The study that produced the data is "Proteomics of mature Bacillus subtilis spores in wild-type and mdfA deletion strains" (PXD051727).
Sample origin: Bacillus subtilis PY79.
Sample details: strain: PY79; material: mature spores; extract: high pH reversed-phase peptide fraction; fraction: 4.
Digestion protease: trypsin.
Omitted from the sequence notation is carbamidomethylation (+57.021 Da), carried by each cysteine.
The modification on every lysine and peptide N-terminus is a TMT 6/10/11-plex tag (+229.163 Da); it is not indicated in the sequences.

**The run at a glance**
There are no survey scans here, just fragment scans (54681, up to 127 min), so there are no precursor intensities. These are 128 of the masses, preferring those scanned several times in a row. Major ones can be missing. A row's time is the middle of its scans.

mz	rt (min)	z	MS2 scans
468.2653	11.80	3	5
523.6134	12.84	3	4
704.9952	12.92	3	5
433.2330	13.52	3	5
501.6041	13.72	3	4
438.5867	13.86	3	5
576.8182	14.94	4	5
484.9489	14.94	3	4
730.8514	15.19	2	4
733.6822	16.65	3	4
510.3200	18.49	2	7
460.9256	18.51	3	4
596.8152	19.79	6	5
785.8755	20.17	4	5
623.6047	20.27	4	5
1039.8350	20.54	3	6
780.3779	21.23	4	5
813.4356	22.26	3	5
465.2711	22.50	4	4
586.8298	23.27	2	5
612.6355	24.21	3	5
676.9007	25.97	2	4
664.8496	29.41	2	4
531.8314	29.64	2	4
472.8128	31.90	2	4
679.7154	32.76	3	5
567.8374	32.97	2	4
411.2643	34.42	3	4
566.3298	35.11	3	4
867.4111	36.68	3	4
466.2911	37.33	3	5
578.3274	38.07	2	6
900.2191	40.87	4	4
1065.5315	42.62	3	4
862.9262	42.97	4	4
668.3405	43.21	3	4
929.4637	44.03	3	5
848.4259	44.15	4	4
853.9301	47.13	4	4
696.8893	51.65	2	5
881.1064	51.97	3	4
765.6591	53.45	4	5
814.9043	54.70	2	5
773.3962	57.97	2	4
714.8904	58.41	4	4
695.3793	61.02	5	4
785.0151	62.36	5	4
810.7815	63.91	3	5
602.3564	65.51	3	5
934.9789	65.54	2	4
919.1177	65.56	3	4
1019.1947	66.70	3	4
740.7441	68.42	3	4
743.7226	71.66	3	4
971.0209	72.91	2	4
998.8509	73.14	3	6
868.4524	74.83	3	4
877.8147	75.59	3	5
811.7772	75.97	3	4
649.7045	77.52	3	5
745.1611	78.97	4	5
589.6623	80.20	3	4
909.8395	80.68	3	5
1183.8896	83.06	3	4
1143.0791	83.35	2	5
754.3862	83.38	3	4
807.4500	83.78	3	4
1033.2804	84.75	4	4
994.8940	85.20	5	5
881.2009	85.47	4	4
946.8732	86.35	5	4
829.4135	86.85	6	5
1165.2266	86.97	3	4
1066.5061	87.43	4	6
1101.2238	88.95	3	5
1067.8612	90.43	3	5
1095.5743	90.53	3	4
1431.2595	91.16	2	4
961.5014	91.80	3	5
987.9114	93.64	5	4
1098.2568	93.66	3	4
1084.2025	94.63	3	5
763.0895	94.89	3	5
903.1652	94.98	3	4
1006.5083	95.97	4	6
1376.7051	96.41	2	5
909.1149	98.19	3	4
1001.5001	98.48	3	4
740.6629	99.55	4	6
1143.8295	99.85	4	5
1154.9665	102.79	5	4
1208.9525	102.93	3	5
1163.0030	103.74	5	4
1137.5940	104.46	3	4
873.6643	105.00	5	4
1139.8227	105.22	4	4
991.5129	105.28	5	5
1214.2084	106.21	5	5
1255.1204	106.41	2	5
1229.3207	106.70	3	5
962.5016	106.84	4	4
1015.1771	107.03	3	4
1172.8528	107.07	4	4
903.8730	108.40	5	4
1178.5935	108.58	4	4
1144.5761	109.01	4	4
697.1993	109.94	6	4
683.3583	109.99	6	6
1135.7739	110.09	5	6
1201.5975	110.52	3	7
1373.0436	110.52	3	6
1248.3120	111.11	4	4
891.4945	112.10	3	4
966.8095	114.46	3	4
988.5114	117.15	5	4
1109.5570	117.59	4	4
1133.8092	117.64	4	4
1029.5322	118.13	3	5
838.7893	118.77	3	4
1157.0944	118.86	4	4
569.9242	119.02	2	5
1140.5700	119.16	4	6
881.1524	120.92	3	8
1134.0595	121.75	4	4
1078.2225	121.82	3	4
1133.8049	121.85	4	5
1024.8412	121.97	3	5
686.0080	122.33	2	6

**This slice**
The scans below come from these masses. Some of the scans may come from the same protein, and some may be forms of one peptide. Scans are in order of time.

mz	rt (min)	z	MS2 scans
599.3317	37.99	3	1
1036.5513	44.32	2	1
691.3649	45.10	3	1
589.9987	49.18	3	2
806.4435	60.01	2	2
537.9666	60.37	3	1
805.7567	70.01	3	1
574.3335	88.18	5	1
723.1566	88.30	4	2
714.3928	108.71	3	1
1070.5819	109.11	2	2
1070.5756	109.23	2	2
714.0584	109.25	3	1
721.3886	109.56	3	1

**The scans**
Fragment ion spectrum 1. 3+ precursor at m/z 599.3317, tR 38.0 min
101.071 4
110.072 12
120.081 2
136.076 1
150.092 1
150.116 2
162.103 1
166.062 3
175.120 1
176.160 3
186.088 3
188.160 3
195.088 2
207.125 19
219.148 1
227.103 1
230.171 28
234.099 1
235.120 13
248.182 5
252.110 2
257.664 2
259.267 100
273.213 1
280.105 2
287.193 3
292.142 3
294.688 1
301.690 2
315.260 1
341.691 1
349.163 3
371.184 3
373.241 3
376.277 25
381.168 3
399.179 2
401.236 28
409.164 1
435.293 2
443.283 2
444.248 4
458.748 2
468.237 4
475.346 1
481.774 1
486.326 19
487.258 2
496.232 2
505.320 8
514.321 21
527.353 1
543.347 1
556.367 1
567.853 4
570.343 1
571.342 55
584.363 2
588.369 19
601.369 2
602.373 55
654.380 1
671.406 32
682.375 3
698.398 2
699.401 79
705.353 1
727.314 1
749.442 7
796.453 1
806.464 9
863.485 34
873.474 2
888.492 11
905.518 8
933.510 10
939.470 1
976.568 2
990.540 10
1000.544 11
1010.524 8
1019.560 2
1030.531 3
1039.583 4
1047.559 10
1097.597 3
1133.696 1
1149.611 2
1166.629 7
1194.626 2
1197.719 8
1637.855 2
Proposed peptides: {"GNIGQPHGGFPEK": "firm, 99%"}
From: Pyruvate carboxylase (pyc, Q9KWU4)
Peak assignments:
* 699.401 = b5
* 571.342 = b4
* 602.373 = y3
* 863.485 = y6
* 671.406 = a5
* 401.236 = b2
* 230.171 = intact tag
* 376.277 = y1
* 514.321 = b3
* 486.326 = a3
* 207.125 = internal PH-CO
* 235.120 = internal PH
* 110.072 = imm(H)
* 1000.544 = y7
* 990.540 = b8
* 933.510 = b7
* 1047.559 = b9
* 806.464 = y5
* 905.518 = a7
* 505.320 = y2
* 749.442 = y4
* 1166.629 = a10
* 101.071 = imm(Q)
* 1097.597 = y8
* 373.241 = a2
* 682.375 = b5-NH3
* 186.088 = internal GQ
* 1030.531 = b9-NH3
* 287.193 = b1
* 292.142 = internal PHG
* 349.163 = internal PHGG
* 496.232 = internal PHGGF
* 120.081 = imm(F)
* 195.088 = internal HG
* 458.748 = b7-NH3(2+)
* 252.110 = internal HGG
* 1194.626 = b10
* 584.363 = y3-H2O
* 301.690 = y3(2+)
* 487.258 = b8-NH3(2+)
* 399.179 = internal HGGF
* 1019.560 = a9
* 543.347 = a4
* 796.453 = b6
* 227.103 = internal PE

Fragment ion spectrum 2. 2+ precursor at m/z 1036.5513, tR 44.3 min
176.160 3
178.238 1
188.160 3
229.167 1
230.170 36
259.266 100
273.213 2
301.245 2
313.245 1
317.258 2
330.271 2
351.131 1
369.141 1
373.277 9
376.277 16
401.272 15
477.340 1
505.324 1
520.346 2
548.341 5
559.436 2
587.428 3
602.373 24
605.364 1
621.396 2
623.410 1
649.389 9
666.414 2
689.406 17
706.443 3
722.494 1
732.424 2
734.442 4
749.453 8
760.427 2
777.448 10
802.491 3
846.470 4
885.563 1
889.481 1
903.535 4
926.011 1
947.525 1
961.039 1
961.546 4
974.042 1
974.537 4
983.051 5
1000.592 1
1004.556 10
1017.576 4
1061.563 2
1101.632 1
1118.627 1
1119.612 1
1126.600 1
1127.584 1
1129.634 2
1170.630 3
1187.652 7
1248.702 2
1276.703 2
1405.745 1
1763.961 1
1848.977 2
Proposed peptides: {"KYYSEFESGM(ox)K": "good, 90%"}
From: Pyruvate carboxylase (pyc, Q9KWU4)
Peak assignments:
* 230.170 = intact tag
* 376.277 = y1
* 1004.556 = prec-CH4SO(2+)
* 587.428 = b1
* 1276.703 = b6
* 1248.702 = a6
* 559.436 = a1
* 1129.634 = b5
* 722.494 = a2
* 1101.632 = a5
* 1405.745 = b7
* 1000.592 = b4
* 885.563 = a3

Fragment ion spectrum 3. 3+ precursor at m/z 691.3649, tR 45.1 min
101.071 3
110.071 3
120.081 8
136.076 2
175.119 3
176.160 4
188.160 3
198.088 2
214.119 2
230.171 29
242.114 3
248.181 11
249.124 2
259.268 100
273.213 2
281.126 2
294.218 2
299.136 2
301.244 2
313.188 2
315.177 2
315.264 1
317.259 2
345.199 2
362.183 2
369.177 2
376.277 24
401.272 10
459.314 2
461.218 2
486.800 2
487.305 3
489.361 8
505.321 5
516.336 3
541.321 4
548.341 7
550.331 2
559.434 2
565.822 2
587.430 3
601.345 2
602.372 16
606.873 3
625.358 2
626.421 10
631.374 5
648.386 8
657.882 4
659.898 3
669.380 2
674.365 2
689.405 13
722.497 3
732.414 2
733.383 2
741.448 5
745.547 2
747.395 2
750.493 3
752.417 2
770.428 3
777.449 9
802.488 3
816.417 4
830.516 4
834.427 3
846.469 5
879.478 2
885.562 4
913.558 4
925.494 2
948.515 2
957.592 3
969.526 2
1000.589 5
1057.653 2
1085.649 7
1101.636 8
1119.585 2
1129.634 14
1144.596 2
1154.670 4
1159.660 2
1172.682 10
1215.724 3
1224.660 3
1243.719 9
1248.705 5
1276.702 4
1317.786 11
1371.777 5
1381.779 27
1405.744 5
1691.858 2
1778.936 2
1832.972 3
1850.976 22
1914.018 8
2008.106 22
Same neutral mass as scan 2, at another charge. The peaks in common include that scan's b1, b4, b5, b6, b7 and y1.
Proposed peptides: {"KYYSEFESGM(ox)K": "good, 90%"}
From: Pyruvate carboxylase (pyc, Q9KWU4)
Peak assignments:
* 230.171 = intact tag
* 376.277 = y1
* 1129.634 = b5
* 1101.636 = a5
* 120.081 = imm(F)
* 1405.744 = b7
* 1248.705 = a6
* 1000.589 = b4
* 885.562 = a3
* 913.558 = b3
* 1276.702 = b6
* 750.493 = b2
* 516.336 = y3-CH4SO
* 722.497 = a2
* 587.430 = b1
* 879.478 = y6-CH4SO
* 294.218 = b1(2+)
* 559.434 = a1
* 459.314 = y2-CH4SO
* 732.414 = y5-CH4SO
* 136.076 = imm(Y)

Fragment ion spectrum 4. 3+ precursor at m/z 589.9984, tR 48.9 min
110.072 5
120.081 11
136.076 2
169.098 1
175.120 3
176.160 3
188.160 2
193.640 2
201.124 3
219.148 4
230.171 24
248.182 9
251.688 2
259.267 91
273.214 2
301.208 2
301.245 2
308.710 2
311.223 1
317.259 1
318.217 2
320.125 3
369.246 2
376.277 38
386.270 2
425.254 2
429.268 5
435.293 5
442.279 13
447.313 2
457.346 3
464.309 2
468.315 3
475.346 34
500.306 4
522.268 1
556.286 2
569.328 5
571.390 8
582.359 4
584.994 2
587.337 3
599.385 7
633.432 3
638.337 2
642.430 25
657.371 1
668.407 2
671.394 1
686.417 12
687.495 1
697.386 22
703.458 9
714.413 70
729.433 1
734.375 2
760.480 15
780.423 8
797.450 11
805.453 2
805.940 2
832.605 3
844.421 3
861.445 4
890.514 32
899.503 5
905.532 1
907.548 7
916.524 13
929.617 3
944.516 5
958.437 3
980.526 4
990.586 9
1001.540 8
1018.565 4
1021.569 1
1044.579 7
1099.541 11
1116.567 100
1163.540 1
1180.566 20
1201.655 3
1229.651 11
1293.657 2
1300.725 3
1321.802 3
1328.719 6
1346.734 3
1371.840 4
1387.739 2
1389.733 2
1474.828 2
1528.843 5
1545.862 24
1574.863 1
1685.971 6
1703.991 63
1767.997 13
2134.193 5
Proposed peptides: {"RVNDM(ox)FGDIVK": "firm, 99%"}
From: Pyruvate carboxylase (pyc, Q9KWU4)
Peak assignments:
* 1116.567 = b8-CH4SO
* 714.413 = b4
* 376.277 = y1
* 475.346 = y2
* 890.514 = y6-NH3
* 230.171 = intact tag
* 697.386 = b4-NH3
* 1180.566 = b8
* 760.480 = y5
* 1767.997 = prec
* 686.417 = a4
* 797.450 = b5-CH4SO
* 1229.651 = b9-CH4SO
* 120.081 = imm(F)
* 990.586 = y7-CH4SO
* 703.458 = y4
* 571.390 = a3
* 1001.540 = b7-CH4SO
* 599.385 = b3
* 907.548 = y6
* 1328.719 = b10-CH4SO
* 944.516 = b6-CH4SO
* 861.445 = b5
* 582.359 = b3-NH3
* 468.315 = b2-NH3
* 844.421 = b5-NH3
* 320.125 = internal FGD
* 457.346 = a2
* 193.640 = b1(2+)
* 1293.657 = b9
* 386.270 = b1
* 1163.540 = b8-NH3

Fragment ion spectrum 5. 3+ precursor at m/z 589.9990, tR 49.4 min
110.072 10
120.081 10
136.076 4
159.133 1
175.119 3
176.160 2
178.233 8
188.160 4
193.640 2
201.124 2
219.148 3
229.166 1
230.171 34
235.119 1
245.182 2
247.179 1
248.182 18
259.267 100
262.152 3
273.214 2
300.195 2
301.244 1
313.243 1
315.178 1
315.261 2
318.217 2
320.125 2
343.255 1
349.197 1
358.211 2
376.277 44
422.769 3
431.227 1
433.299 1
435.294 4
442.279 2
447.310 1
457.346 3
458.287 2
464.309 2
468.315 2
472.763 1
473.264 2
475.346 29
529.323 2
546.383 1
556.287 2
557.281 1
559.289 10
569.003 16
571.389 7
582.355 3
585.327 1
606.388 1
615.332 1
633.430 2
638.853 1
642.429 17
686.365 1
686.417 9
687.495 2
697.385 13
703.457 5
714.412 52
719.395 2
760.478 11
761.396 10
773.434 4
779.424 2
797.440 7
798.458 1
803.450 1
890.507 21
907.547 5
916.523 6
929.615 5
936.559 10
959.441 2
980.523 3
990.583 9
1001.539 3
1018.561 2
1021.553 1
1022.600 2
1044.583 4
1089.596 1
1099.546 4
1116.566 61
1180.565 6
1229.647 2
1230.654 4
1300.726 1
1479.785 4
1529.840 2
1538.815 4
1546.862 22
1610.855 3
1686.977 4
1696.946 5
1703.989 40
The same precursor as scan 4. Shared peaks include scan 4's b1(2+), b4, b8, y1, y2, y4, y5 and y6.
Proposed peptides: {"RVNDM(ox)FGDIVK": "firm, 99%"}
From: Pyruvate carboxylase (pyc, Q9KWU4)
Peak assignments:
* 1116.566 = b8-CH4SO
* 714.412 = b4
* 376.277 = y1
* 230.171 = intact tag
* 475.346 = y2
* 697.385 = b4-NH3
* 760.478 = y5
* 120.081 = imm(F)
* 686.417 = a4
* 990.583 = y7-CH4SO
* 571.389 = a3
* 1180.565 = b8
* 703.457 = y4
* 907.547 = y6
* 1001.539 = b7-CH4SO
* 457.346 = a2
* 582.355 = b3-NH3
* 468.315 = b2-NH3
* 300.195 = b3(2+)
* 1229.647 = b9-CH4SO
* 320.125 = internal FGD
* 193.640 = b1(2+)
* 349.197 = b4-NH3(2+)
* 431.227 = b5(2+)

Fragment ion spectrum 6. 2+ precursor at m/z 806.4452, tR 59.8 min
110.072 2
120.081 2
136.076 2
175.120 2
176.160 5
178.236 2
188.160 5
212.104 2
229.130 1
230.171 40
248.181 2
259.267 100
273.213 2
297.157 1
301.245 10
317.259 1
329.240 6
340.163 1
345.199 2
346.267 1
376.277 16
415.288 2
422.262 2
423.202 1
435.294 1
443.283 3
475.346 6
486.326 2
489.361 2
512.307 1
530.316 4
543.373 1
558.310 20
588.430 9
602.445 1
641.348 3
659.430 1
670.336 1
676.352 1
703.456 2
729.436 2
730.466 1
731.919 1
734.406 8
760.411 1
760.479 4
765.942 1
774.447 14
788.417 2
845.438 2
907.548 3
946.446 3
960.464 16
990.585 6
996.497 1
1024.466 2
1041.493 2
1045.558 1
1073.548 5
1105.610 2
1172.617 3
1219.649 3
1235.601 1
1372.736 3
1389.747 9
Compared with scan 4, the neutral mass is about 156.10 Da lighter. Recurring here: scan 4's y1, y2, y4, y5 and y6. Moved by the same mass: scan 4's b3 to 443.283 (b2 here), b4 to 558.310 (b3 here), b8 to 1024.466 (b7 here).
Proposed peptides: {"VNDM(ox)FGDIVK": "firm, 99%"}
From: Pyruvate carboxylase (pyc, Q9KWU4)
Peak assignments:
* 230.171 = intact tag
* 558.310 = b3
* 960.464 = b7-CH4SO
* 376.277 = y1
* 774.447 = prec-CH4SO(2+)
* 301.245 = a1
* 588.430 = y3
* 329.240 = b1
* 475.346 = y2
* 990.585 = y7-CH4SO
* 1073.548 = b8-CH4SO
* 530.316 = a3
* 760.479 = y5
* 443.283 = b2
* 907.548 = y6
* 641.348 = b4-CH4SO
* 1219.649 = y9-CH4SO
* 1172.617 = b9-CH4SO
* 415.288 = a2
* 120.081 = imm(F)
* 788.417 = b5-CH4SO
* 1105.610 = y8-CH4SO
* 703.456 = y4
* 845.438 = b6-CH4SO
* 1024.466 = b7

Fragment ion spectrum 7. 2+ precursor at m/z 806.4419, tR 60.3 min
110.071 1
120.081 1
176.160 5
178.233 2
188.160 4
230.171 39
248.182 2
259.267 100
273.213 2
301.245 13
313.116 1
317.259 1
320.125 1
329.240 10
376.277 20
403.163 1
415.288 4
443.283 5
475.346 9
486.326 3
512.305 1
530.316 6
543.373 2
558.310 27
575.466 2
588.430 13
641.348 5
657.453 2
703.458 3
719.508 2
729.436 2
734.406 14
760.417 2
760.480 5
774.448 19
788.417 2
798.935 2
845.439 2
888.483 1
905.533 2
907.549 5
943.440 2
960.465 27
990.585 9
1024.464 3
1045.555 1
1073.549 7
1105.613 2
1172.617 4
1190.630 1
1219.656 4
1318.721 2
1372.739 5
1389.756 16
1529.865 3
Same precursor as scan 6. The peaks in common include that scan's b3, b7, y1, y2, y3, y4, y5 and y6.
Proposed peptides: {"VNDM(ox)FGDIVK": "firm, 99%"}
From: Pyruvate carboxylase (pyc, Q9KWU4)
Peak assignments:
* 230.171 = intact tag
* 558.310 = b3
* 960.465 = b7-CH4SO
* 376.277 = y1
* 774.448 = prec-CH4SO(2+)
* 301.245 = a1
* 588.430 = y3
* 329.240 = b1
* 475.346 = y2
* 990.585 = y7-CH4SO
* 1073.549 = b8-CH4SO
* 530.316 = a3
* 907.549 = y6
* 760.480 = y5
* 443.283 = b2
* 641.348 = b4-CH4SO
* 1219.656 = y9-CH4SO
* 1172.617 = b9-CH4SO
* 415.288 = a2
* 703.458 = y4
* 1024.464 = b7
* 845.439 = b6-CH4SO
* 788.417 = b5-CH4SO
* 1105.613 = y8-CH4SO
* 120.081 = imm(F)
* 320.125 = internal FGD

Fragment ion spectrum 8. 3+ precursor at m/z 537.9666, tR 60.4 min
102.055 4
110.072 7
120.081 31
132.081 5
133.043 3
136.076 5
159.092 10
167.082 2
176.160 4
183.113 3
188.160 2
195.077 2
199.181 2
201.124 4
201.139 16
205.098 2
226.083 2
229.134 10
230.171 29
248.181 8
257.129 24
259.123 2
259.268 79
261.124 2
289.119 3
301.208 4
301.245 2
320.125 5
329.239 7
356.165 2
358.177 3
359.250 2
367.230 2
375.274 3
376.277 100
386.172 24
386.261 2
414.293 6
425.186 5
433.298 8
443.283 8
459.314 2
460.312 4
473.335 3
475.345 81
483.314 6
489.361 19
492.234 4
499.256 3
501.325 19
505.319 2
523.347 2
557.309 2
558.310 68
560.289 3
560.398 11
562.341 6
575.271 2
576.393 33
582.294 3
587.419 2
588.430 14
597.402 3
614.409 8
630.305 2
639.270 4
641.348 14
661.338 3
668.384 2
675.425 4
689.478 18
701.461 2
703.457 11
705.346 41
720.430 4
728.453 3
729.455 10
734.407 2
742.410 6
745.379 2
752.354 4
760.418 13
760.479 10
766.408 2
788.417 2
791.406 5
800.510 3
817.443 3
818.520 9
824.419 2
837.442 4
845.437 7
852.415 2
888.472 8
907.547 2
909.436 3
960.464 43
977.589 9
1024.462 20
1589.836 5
Same neutral mass as scan 6, in a different charge state. The peaks in common include scan 6's b3, b7, y1, y2, y3, y4, y5 and y6.
Proposed peptides: {"VNDM(ox)FGDIVK": "firm, 99%"}
From: Pyruvate carboxylase (pyc, Q9KWU4)
Peak assignments:
* 376.277 = y1
* 475.345 = y2
* 558.310 = b3
* 960.464 = b7-CH4SO
* 705.346 = b4
* 120.081 = imm(F)
* 230.171 = intact tag
* 1024.462 = b7
* 641.348 = b4-CH4SO
* 588.430 = y3
* 703.457 = y4
* 760.479 = y5
* 443.283 = b2
* 845.437 = b6-CH4SO
* 329.239 = b1
* 320.125 = internal FGD
* 909.436 = b6
* 301.245 = a1
* 852.415 = b5
* 907.547 = y6
* 788.417 = b5-CH4SO
* 359.250 = y1-NH3
* 824.419 = a5

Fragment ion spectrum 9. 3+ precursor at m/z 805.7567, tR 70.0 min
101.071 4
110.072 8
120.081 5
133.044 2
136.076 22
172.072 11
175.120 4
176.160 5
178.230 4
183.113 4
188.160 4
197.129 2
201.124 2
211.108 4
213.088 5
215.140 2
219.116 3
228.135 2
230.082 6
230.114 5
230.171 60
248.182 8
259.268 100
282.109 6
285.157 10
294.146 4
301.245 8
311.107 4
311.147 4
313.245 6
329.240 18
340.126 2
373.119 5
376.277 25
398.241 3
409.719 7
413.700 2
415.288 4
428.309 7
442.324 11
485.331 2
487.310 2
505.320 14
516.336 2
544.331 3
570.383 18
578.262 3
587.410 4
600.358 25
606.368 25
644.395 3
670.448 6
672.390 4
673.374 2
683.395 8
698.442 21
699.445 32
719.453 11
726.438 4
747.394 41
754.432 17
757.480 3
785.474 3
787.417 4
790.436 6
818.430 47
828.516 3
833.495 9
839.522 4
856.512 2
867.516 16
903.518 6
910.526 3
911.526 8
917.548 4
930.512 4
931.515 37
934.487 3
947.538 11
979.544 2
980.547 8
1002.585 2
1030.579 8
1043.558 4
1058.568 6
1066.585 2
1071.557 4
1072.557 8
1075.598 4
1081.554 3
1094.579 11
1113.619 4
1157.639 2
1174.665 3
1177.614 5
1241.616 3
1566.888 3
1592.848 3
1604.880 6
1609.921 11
Proposed peptides: {"VVGDM(ox)ALYM(ox)VQNNLTEK": "firm, 99%"}
From: Pyruvate carboxylase (pyc, Q9KWU4)
Peak assignments:
* 230.171 = intact tag
* 818.430 = b6
* 747.394 = b5
* 931.515 = b7
* 600.358 = b4
* 606.368 = y3
* 376.277 = y1
* 136.076 = imm(Y)
* 329.240 = b1
* 754.432 = b6-CH4SO
* 867.516 = b7-CH4SO
* 505.320 = y2
* 947.538 = y6
* 1094.579 = b8
* 719.453 = y4
* 833.495 = y5
* 301.245 = a1
* 1030.579 = b8-CH4SO
* 683.395 = b5-CH4SO
* 428.309 = b2
* 1058.568 = y7-NH3
* 903.518 = a7
* 1604.880 = y12-CH4SO
* 790.436 = a6
* 1177.614 = b9-CH4SO
* 930.512 = y6-NH3
* 1075.598 = y7
* 101.071 = imm(Q)
* 1174.665 = y8
* 1241.616 = b9
* 1157.639 = y8-NH3
* 487.310 = y2-H2O
* 485.331 = b3
* 1066.585 = a8

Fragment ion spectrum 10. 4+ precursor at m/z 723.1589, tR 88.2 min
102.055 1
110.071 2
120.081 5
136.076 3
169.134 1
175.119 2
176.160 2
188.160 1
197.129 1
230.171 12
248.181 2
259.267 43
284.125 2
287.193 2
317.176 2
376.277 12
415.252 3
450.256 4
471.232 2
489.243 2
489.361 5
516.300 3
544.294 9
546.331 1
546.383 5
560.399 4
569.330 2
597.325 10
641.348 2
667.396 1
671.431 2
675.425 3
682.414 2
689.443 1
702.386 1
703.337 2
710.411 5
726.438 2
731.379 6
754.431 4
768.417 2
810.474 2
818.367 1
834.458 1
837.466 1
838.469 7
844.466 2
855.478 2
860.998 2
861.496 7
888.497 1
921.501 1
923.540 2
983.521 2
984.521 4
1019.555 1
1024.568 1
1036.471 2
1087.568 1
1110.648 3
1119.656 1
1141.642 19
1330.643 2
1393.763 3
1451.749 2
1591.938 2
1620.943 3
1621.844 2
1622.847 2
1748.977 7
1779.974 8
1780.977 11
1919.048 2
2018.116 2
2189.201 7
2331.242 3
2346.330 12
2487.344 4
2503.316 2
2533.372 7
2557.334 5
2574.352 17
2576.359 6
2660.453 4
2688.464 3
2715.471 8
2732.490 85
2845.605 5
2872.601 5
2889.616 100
Proposed peptides: {"GQEPITVRPGELLEPVSFEAIK with a sodium ion in place of a proton (+21.982 Da) (unlocalised)": "good, 90%"}
From: Pyruvate carboxylase (pyc, Q9KWU4)
Peak assignments:
* 2889.616 = prec
* 2346.330 = y19
* 230.171 = intact tag
* 376.277 = y1
* 1780.977 = y14 iso1
* 544.294 = b3
* 1779.974 = y14
* 489.361 = y2
* 120.081 = imm(F)
* 754.431 = b5
* 560.399 = y3
* 1393.763 = b11
* 1110.648 = b8
* 415.252 = b2
* 516.300 = a3
* 855.478 = b6
* 1919.048 = y15-NH3
* 923.540 = y6
* 287.193 = b1
* 810.474 = b13(2+)
* 641.348 = b4
* 671.431 = y4-H2O
* 726.438 = a5
* 2018.116 = y16-NH3
* 1119.656 = y8
* 102.055 = imm(E)
* 837.466 = b6-H2O
* 689.443 = y4

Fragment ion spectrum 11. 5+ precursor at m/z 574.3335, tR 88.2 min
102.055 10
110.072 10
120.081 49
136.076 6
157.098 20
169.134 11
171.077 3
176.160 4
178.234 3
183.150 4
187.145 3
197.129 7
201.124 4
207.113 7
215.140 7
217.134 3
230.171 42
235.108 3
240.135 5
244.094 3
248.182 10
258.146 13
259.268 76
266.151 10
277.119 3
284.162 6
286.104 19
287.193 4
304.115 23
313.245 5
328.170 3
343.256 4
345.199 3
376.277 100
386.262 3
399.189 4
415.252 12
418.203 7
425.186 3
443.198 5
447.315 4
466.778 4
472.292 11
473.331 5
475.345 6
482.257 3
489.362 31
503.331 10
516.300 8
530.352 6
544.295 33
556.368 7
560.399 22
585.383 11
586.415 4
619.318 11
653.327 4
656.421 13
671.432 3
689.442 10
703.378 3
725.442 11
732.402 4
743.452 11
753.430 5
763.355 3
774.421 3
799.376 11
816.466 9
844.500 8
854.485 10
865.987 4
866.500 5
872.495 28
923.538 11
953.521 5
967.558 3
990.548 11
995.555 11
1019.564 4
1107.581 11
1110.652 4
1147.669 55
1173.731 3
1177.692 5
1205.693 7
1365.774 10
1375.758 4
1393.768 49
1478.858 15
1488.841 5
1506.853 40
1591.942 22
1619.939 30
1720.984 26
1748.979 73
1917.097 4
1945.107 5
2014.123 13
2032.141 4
Compared with scan 10, the neutral mass is about 21.98 Da lighter. Shared peaks include that scan's b3, b8, b11, y1, y2, y3, y4 and y6.
Proposed peptides: {"GQEPITVRPGELLEPVSFEAIK": "firm, 99%"}
From: Pyruvate carboxylase (pyc, Q9KWU4)
Peak assignments:
* 376.277 = y1
* 1748.979 = b14
* 1393.768 = b11
* 120.081 = imm(F)
* 230.171 = intact tag
* 1506.853 = b12
* 544.295 = b3
* 489.362 = y2
* 1619.939 = b13
* 1720.984 = a14
* 1591.942 = a13
* 560.399 = y3
* 1478.858 = a12
* 2014.123 = b17-H2O
* 415.252 = b2
* 923.538 = y6
* 169.134 = internal PV-CO
* 102.055 = imm(E)
* 1365.774 = a11
* 689.442 = y4
* 266.151 = internal PVS-H2O
* 516.300 = a3
* 215.140 = internal IT
* 207.113 = internal SF-CO
* 197.129 = internal PV
* 284.162 = internal PVS
* 1488.841 = b12-H2O
* 1945.107 = b16
* 2032.141 = b17
* 1110.652 = b8
* 1917.097 = a16
* 201.124 = internal TV
* 1375.758 = b11-H2O
* 287.193 = b1
* 865.987 = b14-H2O(2+)
* 671.432 = y4-H2O
* 277.119 = internal FE
* 235.108 = internal SF
* 187.145 = internal IT-CO

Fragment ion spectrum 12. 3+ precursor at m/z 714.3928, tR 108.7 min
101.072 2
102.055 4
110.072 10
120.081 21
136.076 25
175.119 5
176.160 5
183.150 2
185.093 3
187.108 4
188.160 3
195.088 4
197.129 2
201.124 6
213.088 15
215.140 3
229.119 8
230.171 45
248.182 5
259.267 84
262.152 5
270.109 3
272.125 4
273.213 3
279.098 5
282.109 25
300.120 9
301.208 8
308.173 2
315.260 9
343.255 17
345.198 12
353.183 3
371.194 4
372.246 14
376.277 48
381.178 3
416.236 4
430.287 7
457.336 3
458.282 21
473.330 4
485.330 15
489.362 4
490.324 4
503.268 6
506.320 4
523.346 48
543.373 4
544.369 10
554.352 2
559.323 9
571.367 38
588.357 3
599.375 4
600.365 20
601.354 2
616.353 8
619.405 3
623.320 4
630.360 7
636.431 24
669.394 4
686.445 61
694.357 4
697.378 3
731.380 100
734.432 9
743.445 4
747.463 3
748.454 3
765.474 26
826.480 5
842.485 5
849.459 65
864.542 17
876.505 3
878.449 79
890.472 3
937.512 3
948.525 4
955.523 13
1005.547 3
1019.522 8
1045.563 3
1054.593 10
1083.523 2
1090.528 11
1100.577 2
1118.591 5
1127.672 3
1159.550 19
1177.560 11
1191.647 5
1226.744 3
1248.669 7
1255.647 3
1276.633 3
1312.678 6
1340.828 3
Proposed peptides: {"GESLDFPDSVVELFK with an M+1 precursor": "firm, 99%"}
From: Pyruvate carboxylase (pyc, Q9KWU4)
Peak assignments:
* 731.380 = b5
* 878.449 = b6
* 376.277 = y1
* 523.346 = y2
* 230.171 = intact tag
* 765.474 = y4
* 282.109 = internal PDS-H2O
* 636.431 = y3
* 120.081 = imm(F)
* 1159.550 = b9-H2O
* 864.542 = y5
* 1090.528 = b8
* 1177.560 = b9
* 300.120 = internal PDS
* 616.353 = b4
* 503.268 = b3
* 506.320 = y2-NH3
* 102.055 = imm(E)
* 416.236 = b2
* 1276.633 = b10
* 747.463 = y4-H2O
* 748.454 = y4-NH3
* 619.405 = y3-NH3
* 588.357 = a4

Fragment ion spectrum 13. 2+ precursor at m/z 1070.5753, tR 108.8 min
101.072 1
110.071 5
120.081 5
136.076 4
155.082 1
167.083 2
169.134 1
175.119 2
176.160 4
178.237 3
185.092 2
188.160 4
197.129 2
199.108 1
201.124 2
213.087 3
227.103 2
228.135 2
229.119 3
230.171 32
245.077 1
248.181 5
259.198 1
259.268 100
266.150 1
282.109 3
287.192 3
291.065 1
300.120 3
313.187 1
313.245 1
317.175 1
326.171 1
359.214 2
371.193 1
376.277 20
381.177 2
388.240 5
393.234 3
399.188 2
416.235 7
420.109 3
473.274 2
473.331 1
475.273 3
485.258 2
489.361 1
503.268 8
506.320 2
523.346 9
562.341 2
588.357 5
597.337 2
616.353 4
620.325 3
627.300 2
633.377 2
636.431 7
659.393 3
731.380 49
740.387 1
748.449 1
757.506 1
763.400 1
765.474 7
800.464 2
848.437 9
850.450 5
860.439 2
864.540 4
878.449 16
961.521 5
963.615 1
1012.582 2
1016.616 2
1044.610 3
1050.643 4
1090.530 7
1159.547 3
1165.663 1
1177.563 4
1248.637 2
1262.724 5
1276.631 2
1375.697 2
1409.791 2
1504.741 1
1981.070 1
Proposed peptides: {"GESLDFPDSVVELFK": "good, 90%"}
From: Pyruvate carboxylase (pyc, Q9KWU4)
Peak assignments:
* 731.380 = b5
* 230.171 = intact tag
* 376.277 = y1
* 878.449 = b6
* 523.346 = y2
* 503.268 = b3
* 1090.530 = b8
* 636.431 = y3
* 765.474 = y4
* 416.235 = b2
* 1262.724 = y9
* 588.357 = a4
* 120.081 = imm(F)
* 388.240 = a2
* 850.450 = a6
* 616.353 = b4
* 864.540 = y5
* 1050.643 = y7
* 1177.563 = b9
* 1159.547 = b9-H2O
* 475.273 = a3
* 287.192 = b1
* 282.109 = internal PDS-H2O
* 300.120 = internal PDS
* 213.087 = internal PD
* 229.119 = internal LD
* 185.092 = internal PD-CO
* 1276.631 = b10
* 1409.791 = y10
* 1248.637 = a10
* 399.188 = internal PDSV
* 1375.697 = b11
* 627.300 = internal PDSVVE
* 201.124 = internal SL
* 506.320 = y2-NH3
* 485.258 = b3-H2O
* 860.439 = b6-H2O
* 1504.741 = b12
* 259.198 = a1
* 963.615 = y6
* 748.449 = y4-NH3
* 1165.663 = y8

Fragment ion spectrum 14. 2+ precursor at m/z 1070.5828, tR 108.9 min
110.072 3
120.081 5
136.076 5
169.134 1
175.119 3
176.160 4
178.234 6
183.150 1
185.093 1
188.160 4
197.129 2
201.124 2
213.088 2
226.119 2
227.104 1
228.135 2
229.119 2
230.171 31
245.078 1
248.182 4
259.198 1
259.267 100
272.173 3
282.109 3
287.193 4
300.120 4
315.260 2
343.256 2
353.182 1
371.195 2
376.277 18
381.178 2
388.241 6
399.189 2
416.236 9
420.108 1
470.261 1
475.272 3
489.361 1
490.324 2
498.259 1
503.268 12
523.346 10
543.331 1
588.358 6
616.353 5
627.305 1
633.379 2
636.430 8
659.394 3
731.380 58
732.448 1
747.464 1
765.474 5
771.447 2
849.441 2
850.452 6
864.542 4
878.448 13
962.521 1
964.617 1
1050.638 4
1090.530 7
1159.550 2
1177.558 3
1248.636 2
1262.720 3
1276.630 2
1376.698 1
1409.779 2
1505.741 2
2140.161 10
The same precursor as scan 13 and at about the same time. Recurring here: that scan's b10, y1, y2, y3, y4, y5, y7 and y9.
Proposed peptides: {"GESLDFPDSVVELFK": "firm, 99%"}
From: Pyruvate carboxylase (pyc, Q9KWU4)
Peak assignments:
* 731.380 = b5
* 230.171 = intact tag
* 376.277 = y1
* 878.448 = b6
* 503.268 = b3
* 523.346 = y2
* 2140.161 = prec
* 416.236 = b2
* 636.430 = y3
* 1090.530 = b8
* 850.452 = a6
* 388.241 = a2
* 588.358 = a4
* 765.474 = y4
* 616.353 = b4
* 120.081 = imm(F)
* 1050.638 = y7
* 864.542 = y5
* 300.120 = internal PDS
* 287.193 = b1
* 1177.558 = b9
* 475.272 = a3
* 1262.720 = y9
* 282.109 = internal PDS-H2O
* 399.189 = internal PDSV
* 213.088 = internal PD
* 229.119 = internal LD
* 201.124 = internal SL
* 1159.550 = b9-H2O
* 1276.630 = b10
* 1248.636 = a10
* 747.464 = y4-H2O
* 498.259 = internal PDSVV
* 259.198 = a1
* 185.093 = internal PD-CO
* 627.305 = internal PDSVVE

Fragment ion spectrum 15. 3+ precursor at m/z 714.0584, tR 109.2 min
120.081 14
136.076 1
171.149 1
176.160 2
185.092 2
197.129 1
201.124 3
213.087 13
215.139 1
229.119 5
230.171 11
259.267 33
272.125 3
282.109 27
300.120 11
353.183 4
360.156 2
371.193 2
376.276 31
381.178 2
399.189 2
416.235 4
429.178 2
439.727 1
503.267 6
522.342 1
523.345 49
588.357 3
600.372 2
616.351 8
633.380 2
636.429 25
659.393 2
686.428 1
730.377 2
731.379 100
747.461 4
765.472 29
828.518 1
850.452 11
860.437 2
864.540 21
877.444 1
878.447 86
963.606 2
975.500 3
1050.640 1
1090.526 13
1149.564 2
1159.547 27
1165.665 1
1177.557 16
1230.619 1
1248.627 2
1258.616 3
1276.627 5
Same neutral mass as scan 14, in a different charge state and at about the same time. Recurring here: scan 14's b9, b10, y1, y2, y3, y4, y5 and y7.
Proposed peptides: {"GESLDFPDSVVELFK": "firm, 99%"}
From: Pyruvate carboxylase (pyc, Q9KWU4)
Peak assignments:
* 731.379 = b5
* 878.447 = b6
* 523.345 = y2
* 376.276 = y1
* 765.472 = y4
* 1159.547 = b9-H2O
* 282.109 = internal PDS-H2O
* 636.429 = y3
* 864.540 = y5
* 1177.557 = b9
* 120.081 = imm(F)
* 213.087 = internal PD
* 1090.526 = b8
* 230.171 = intact tag
* 850.452 = a6
* 300.120 = internal PDS
* 616.351 = b4
* 503.267 = b3
* 229.119 = internal LD
* 1276.627 = b10
* 747.461 = y4-H2O
* 416.235 = b2
* 588.357 = a4
* 201.124 = internal SL
* 975.500 = b7
* 1258.616 = b10-H2O
* 185.092 = internal PD-CO
* 1248.627 = a10
* 360.156 = internal DFP
* 963.606 = y6
* 860.437 = b6-H2O
* 399.189 = internal PDSV
* 1149.564 = a9
* 1165.665 = y8
* 1050.640 = y7

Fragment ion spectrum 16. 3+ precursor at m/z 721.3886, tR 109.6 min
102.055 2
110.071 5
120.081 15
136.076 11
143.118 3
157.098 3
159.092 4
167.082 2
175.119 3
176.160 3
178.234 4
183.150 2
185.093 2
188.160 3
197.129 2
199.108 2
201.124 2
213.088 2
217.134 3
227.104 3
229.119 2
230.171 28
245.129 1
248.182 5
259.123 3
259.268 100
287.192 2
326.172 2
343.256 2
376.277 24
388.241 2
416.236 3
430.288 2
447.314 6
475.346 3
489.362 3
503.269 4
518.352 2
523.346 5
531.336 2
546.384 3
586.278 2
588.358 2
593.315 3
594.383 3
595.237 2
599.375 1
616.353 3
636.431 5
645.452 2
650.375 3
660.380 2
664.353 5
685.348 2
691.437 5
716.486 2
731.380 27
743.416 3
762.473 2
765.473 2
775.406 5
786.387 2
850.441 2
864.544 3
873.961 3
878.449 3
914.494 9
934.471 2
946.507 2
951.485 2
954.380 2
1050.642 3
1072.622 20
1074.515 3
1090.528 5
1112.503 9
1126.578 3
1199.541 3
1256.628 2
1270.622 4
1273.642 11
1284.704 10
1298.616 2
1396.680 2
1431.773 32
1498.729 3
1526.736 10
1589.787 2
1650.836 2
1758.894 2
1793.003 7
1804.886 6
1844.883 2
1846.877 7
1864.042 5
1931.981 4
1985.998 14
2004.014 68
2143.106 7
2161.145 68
Relative to scan 15, this peptide measures about 21.99 Da heavier. The peaks in common include that scan's b5, b6, y1, y2, y3, y4, y5 and y7. Shifted by that mass: scan 15's b8 to 1112.503, b9 to 1199.541, b10 to 1298.616.
Proposed peptides: {"GESLDFPDSVVELFK with a sodium ion in place of a proton (+21.982 Da); the site is not settled": "good, 90%"}
From: Pyruvate carboxylase (pyc, Q9KWU4)
Peak assignments:
* 1431.773 = y10
* 230.171 = intact tag
* 731.380 = b5
* 376.277 = y1
* 120.081 = imm(F)
* 1284.704 = y9
* 1526.736 = b12
* 1112.503 = b8
* 636.431 = y3
* 523.346 = y2
* 1270.622 = a10
* 503.269 = b3
* 878.449 = b6
* 1199.541 = b9
* 864.544 = y5
* 1050.642 = y7
* 416.236 = b2
* 1498.729 = a12
* 616.353 = b4
* 873.961 = y13(2+)
* 102.055 = imm(E)
* 765.473 = y4
* 588.358 = a4
* 1298.616 = b10
* 287.192 = b1
* 388.241 = a2

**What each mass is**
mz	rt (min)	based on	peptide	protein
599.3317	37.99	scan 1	GNIGQPHGGFPEK	pyc
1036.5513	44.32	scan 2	KYYSEFESGM(ox)K	pyc
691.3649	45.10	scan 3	KYYSEFESGM(ox)K	pyc
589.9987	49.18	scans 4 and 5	RVNDM(ox)FGDIVK	pyc
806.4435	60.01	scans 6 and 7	VNDM(ox)FGDIVK	pyc
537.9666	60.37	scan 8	VNDM(ox)FGDIVK	pyc
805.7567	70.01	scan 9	VVGDM(ox)ALYM(ox)VQNNLTEK	pyc
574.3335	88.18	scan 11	GQEPITVRPGELLEPVSFEAIK	pyc
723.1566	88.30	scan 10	GQEPITVRPGELLEPVSFEAIK with a sodium ion in place of a proton (+21.982 Da) (unlocalised)	pyc
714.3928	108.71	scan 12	GESLDFPDSVVELFK with an M+1 precursor	pyc
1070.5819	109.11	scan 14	GESLDFPDSVVELFK	pyc
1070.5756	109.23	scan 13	GESLDFPDSVVELFK	pyc
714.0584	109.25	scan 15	GESLDFPDSVVELFK	pyc
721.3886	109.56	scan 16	GESLDFPDSVVELFK + a sodium ion in place of a proton (+21.982 Da) (site open)	pyc

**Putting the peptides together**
- Scans 1, 2, 3, 4, 5, 6, 7, 8, 9, 10, 11, 12, 13, 14, 15 and 16: 7 peptides of Pyruvate carboxylase (pyc, Q9KWU4). These scans cover residues 813-823, 864-874, 881-897, 903-930 and 938-959 of its 1148 residues.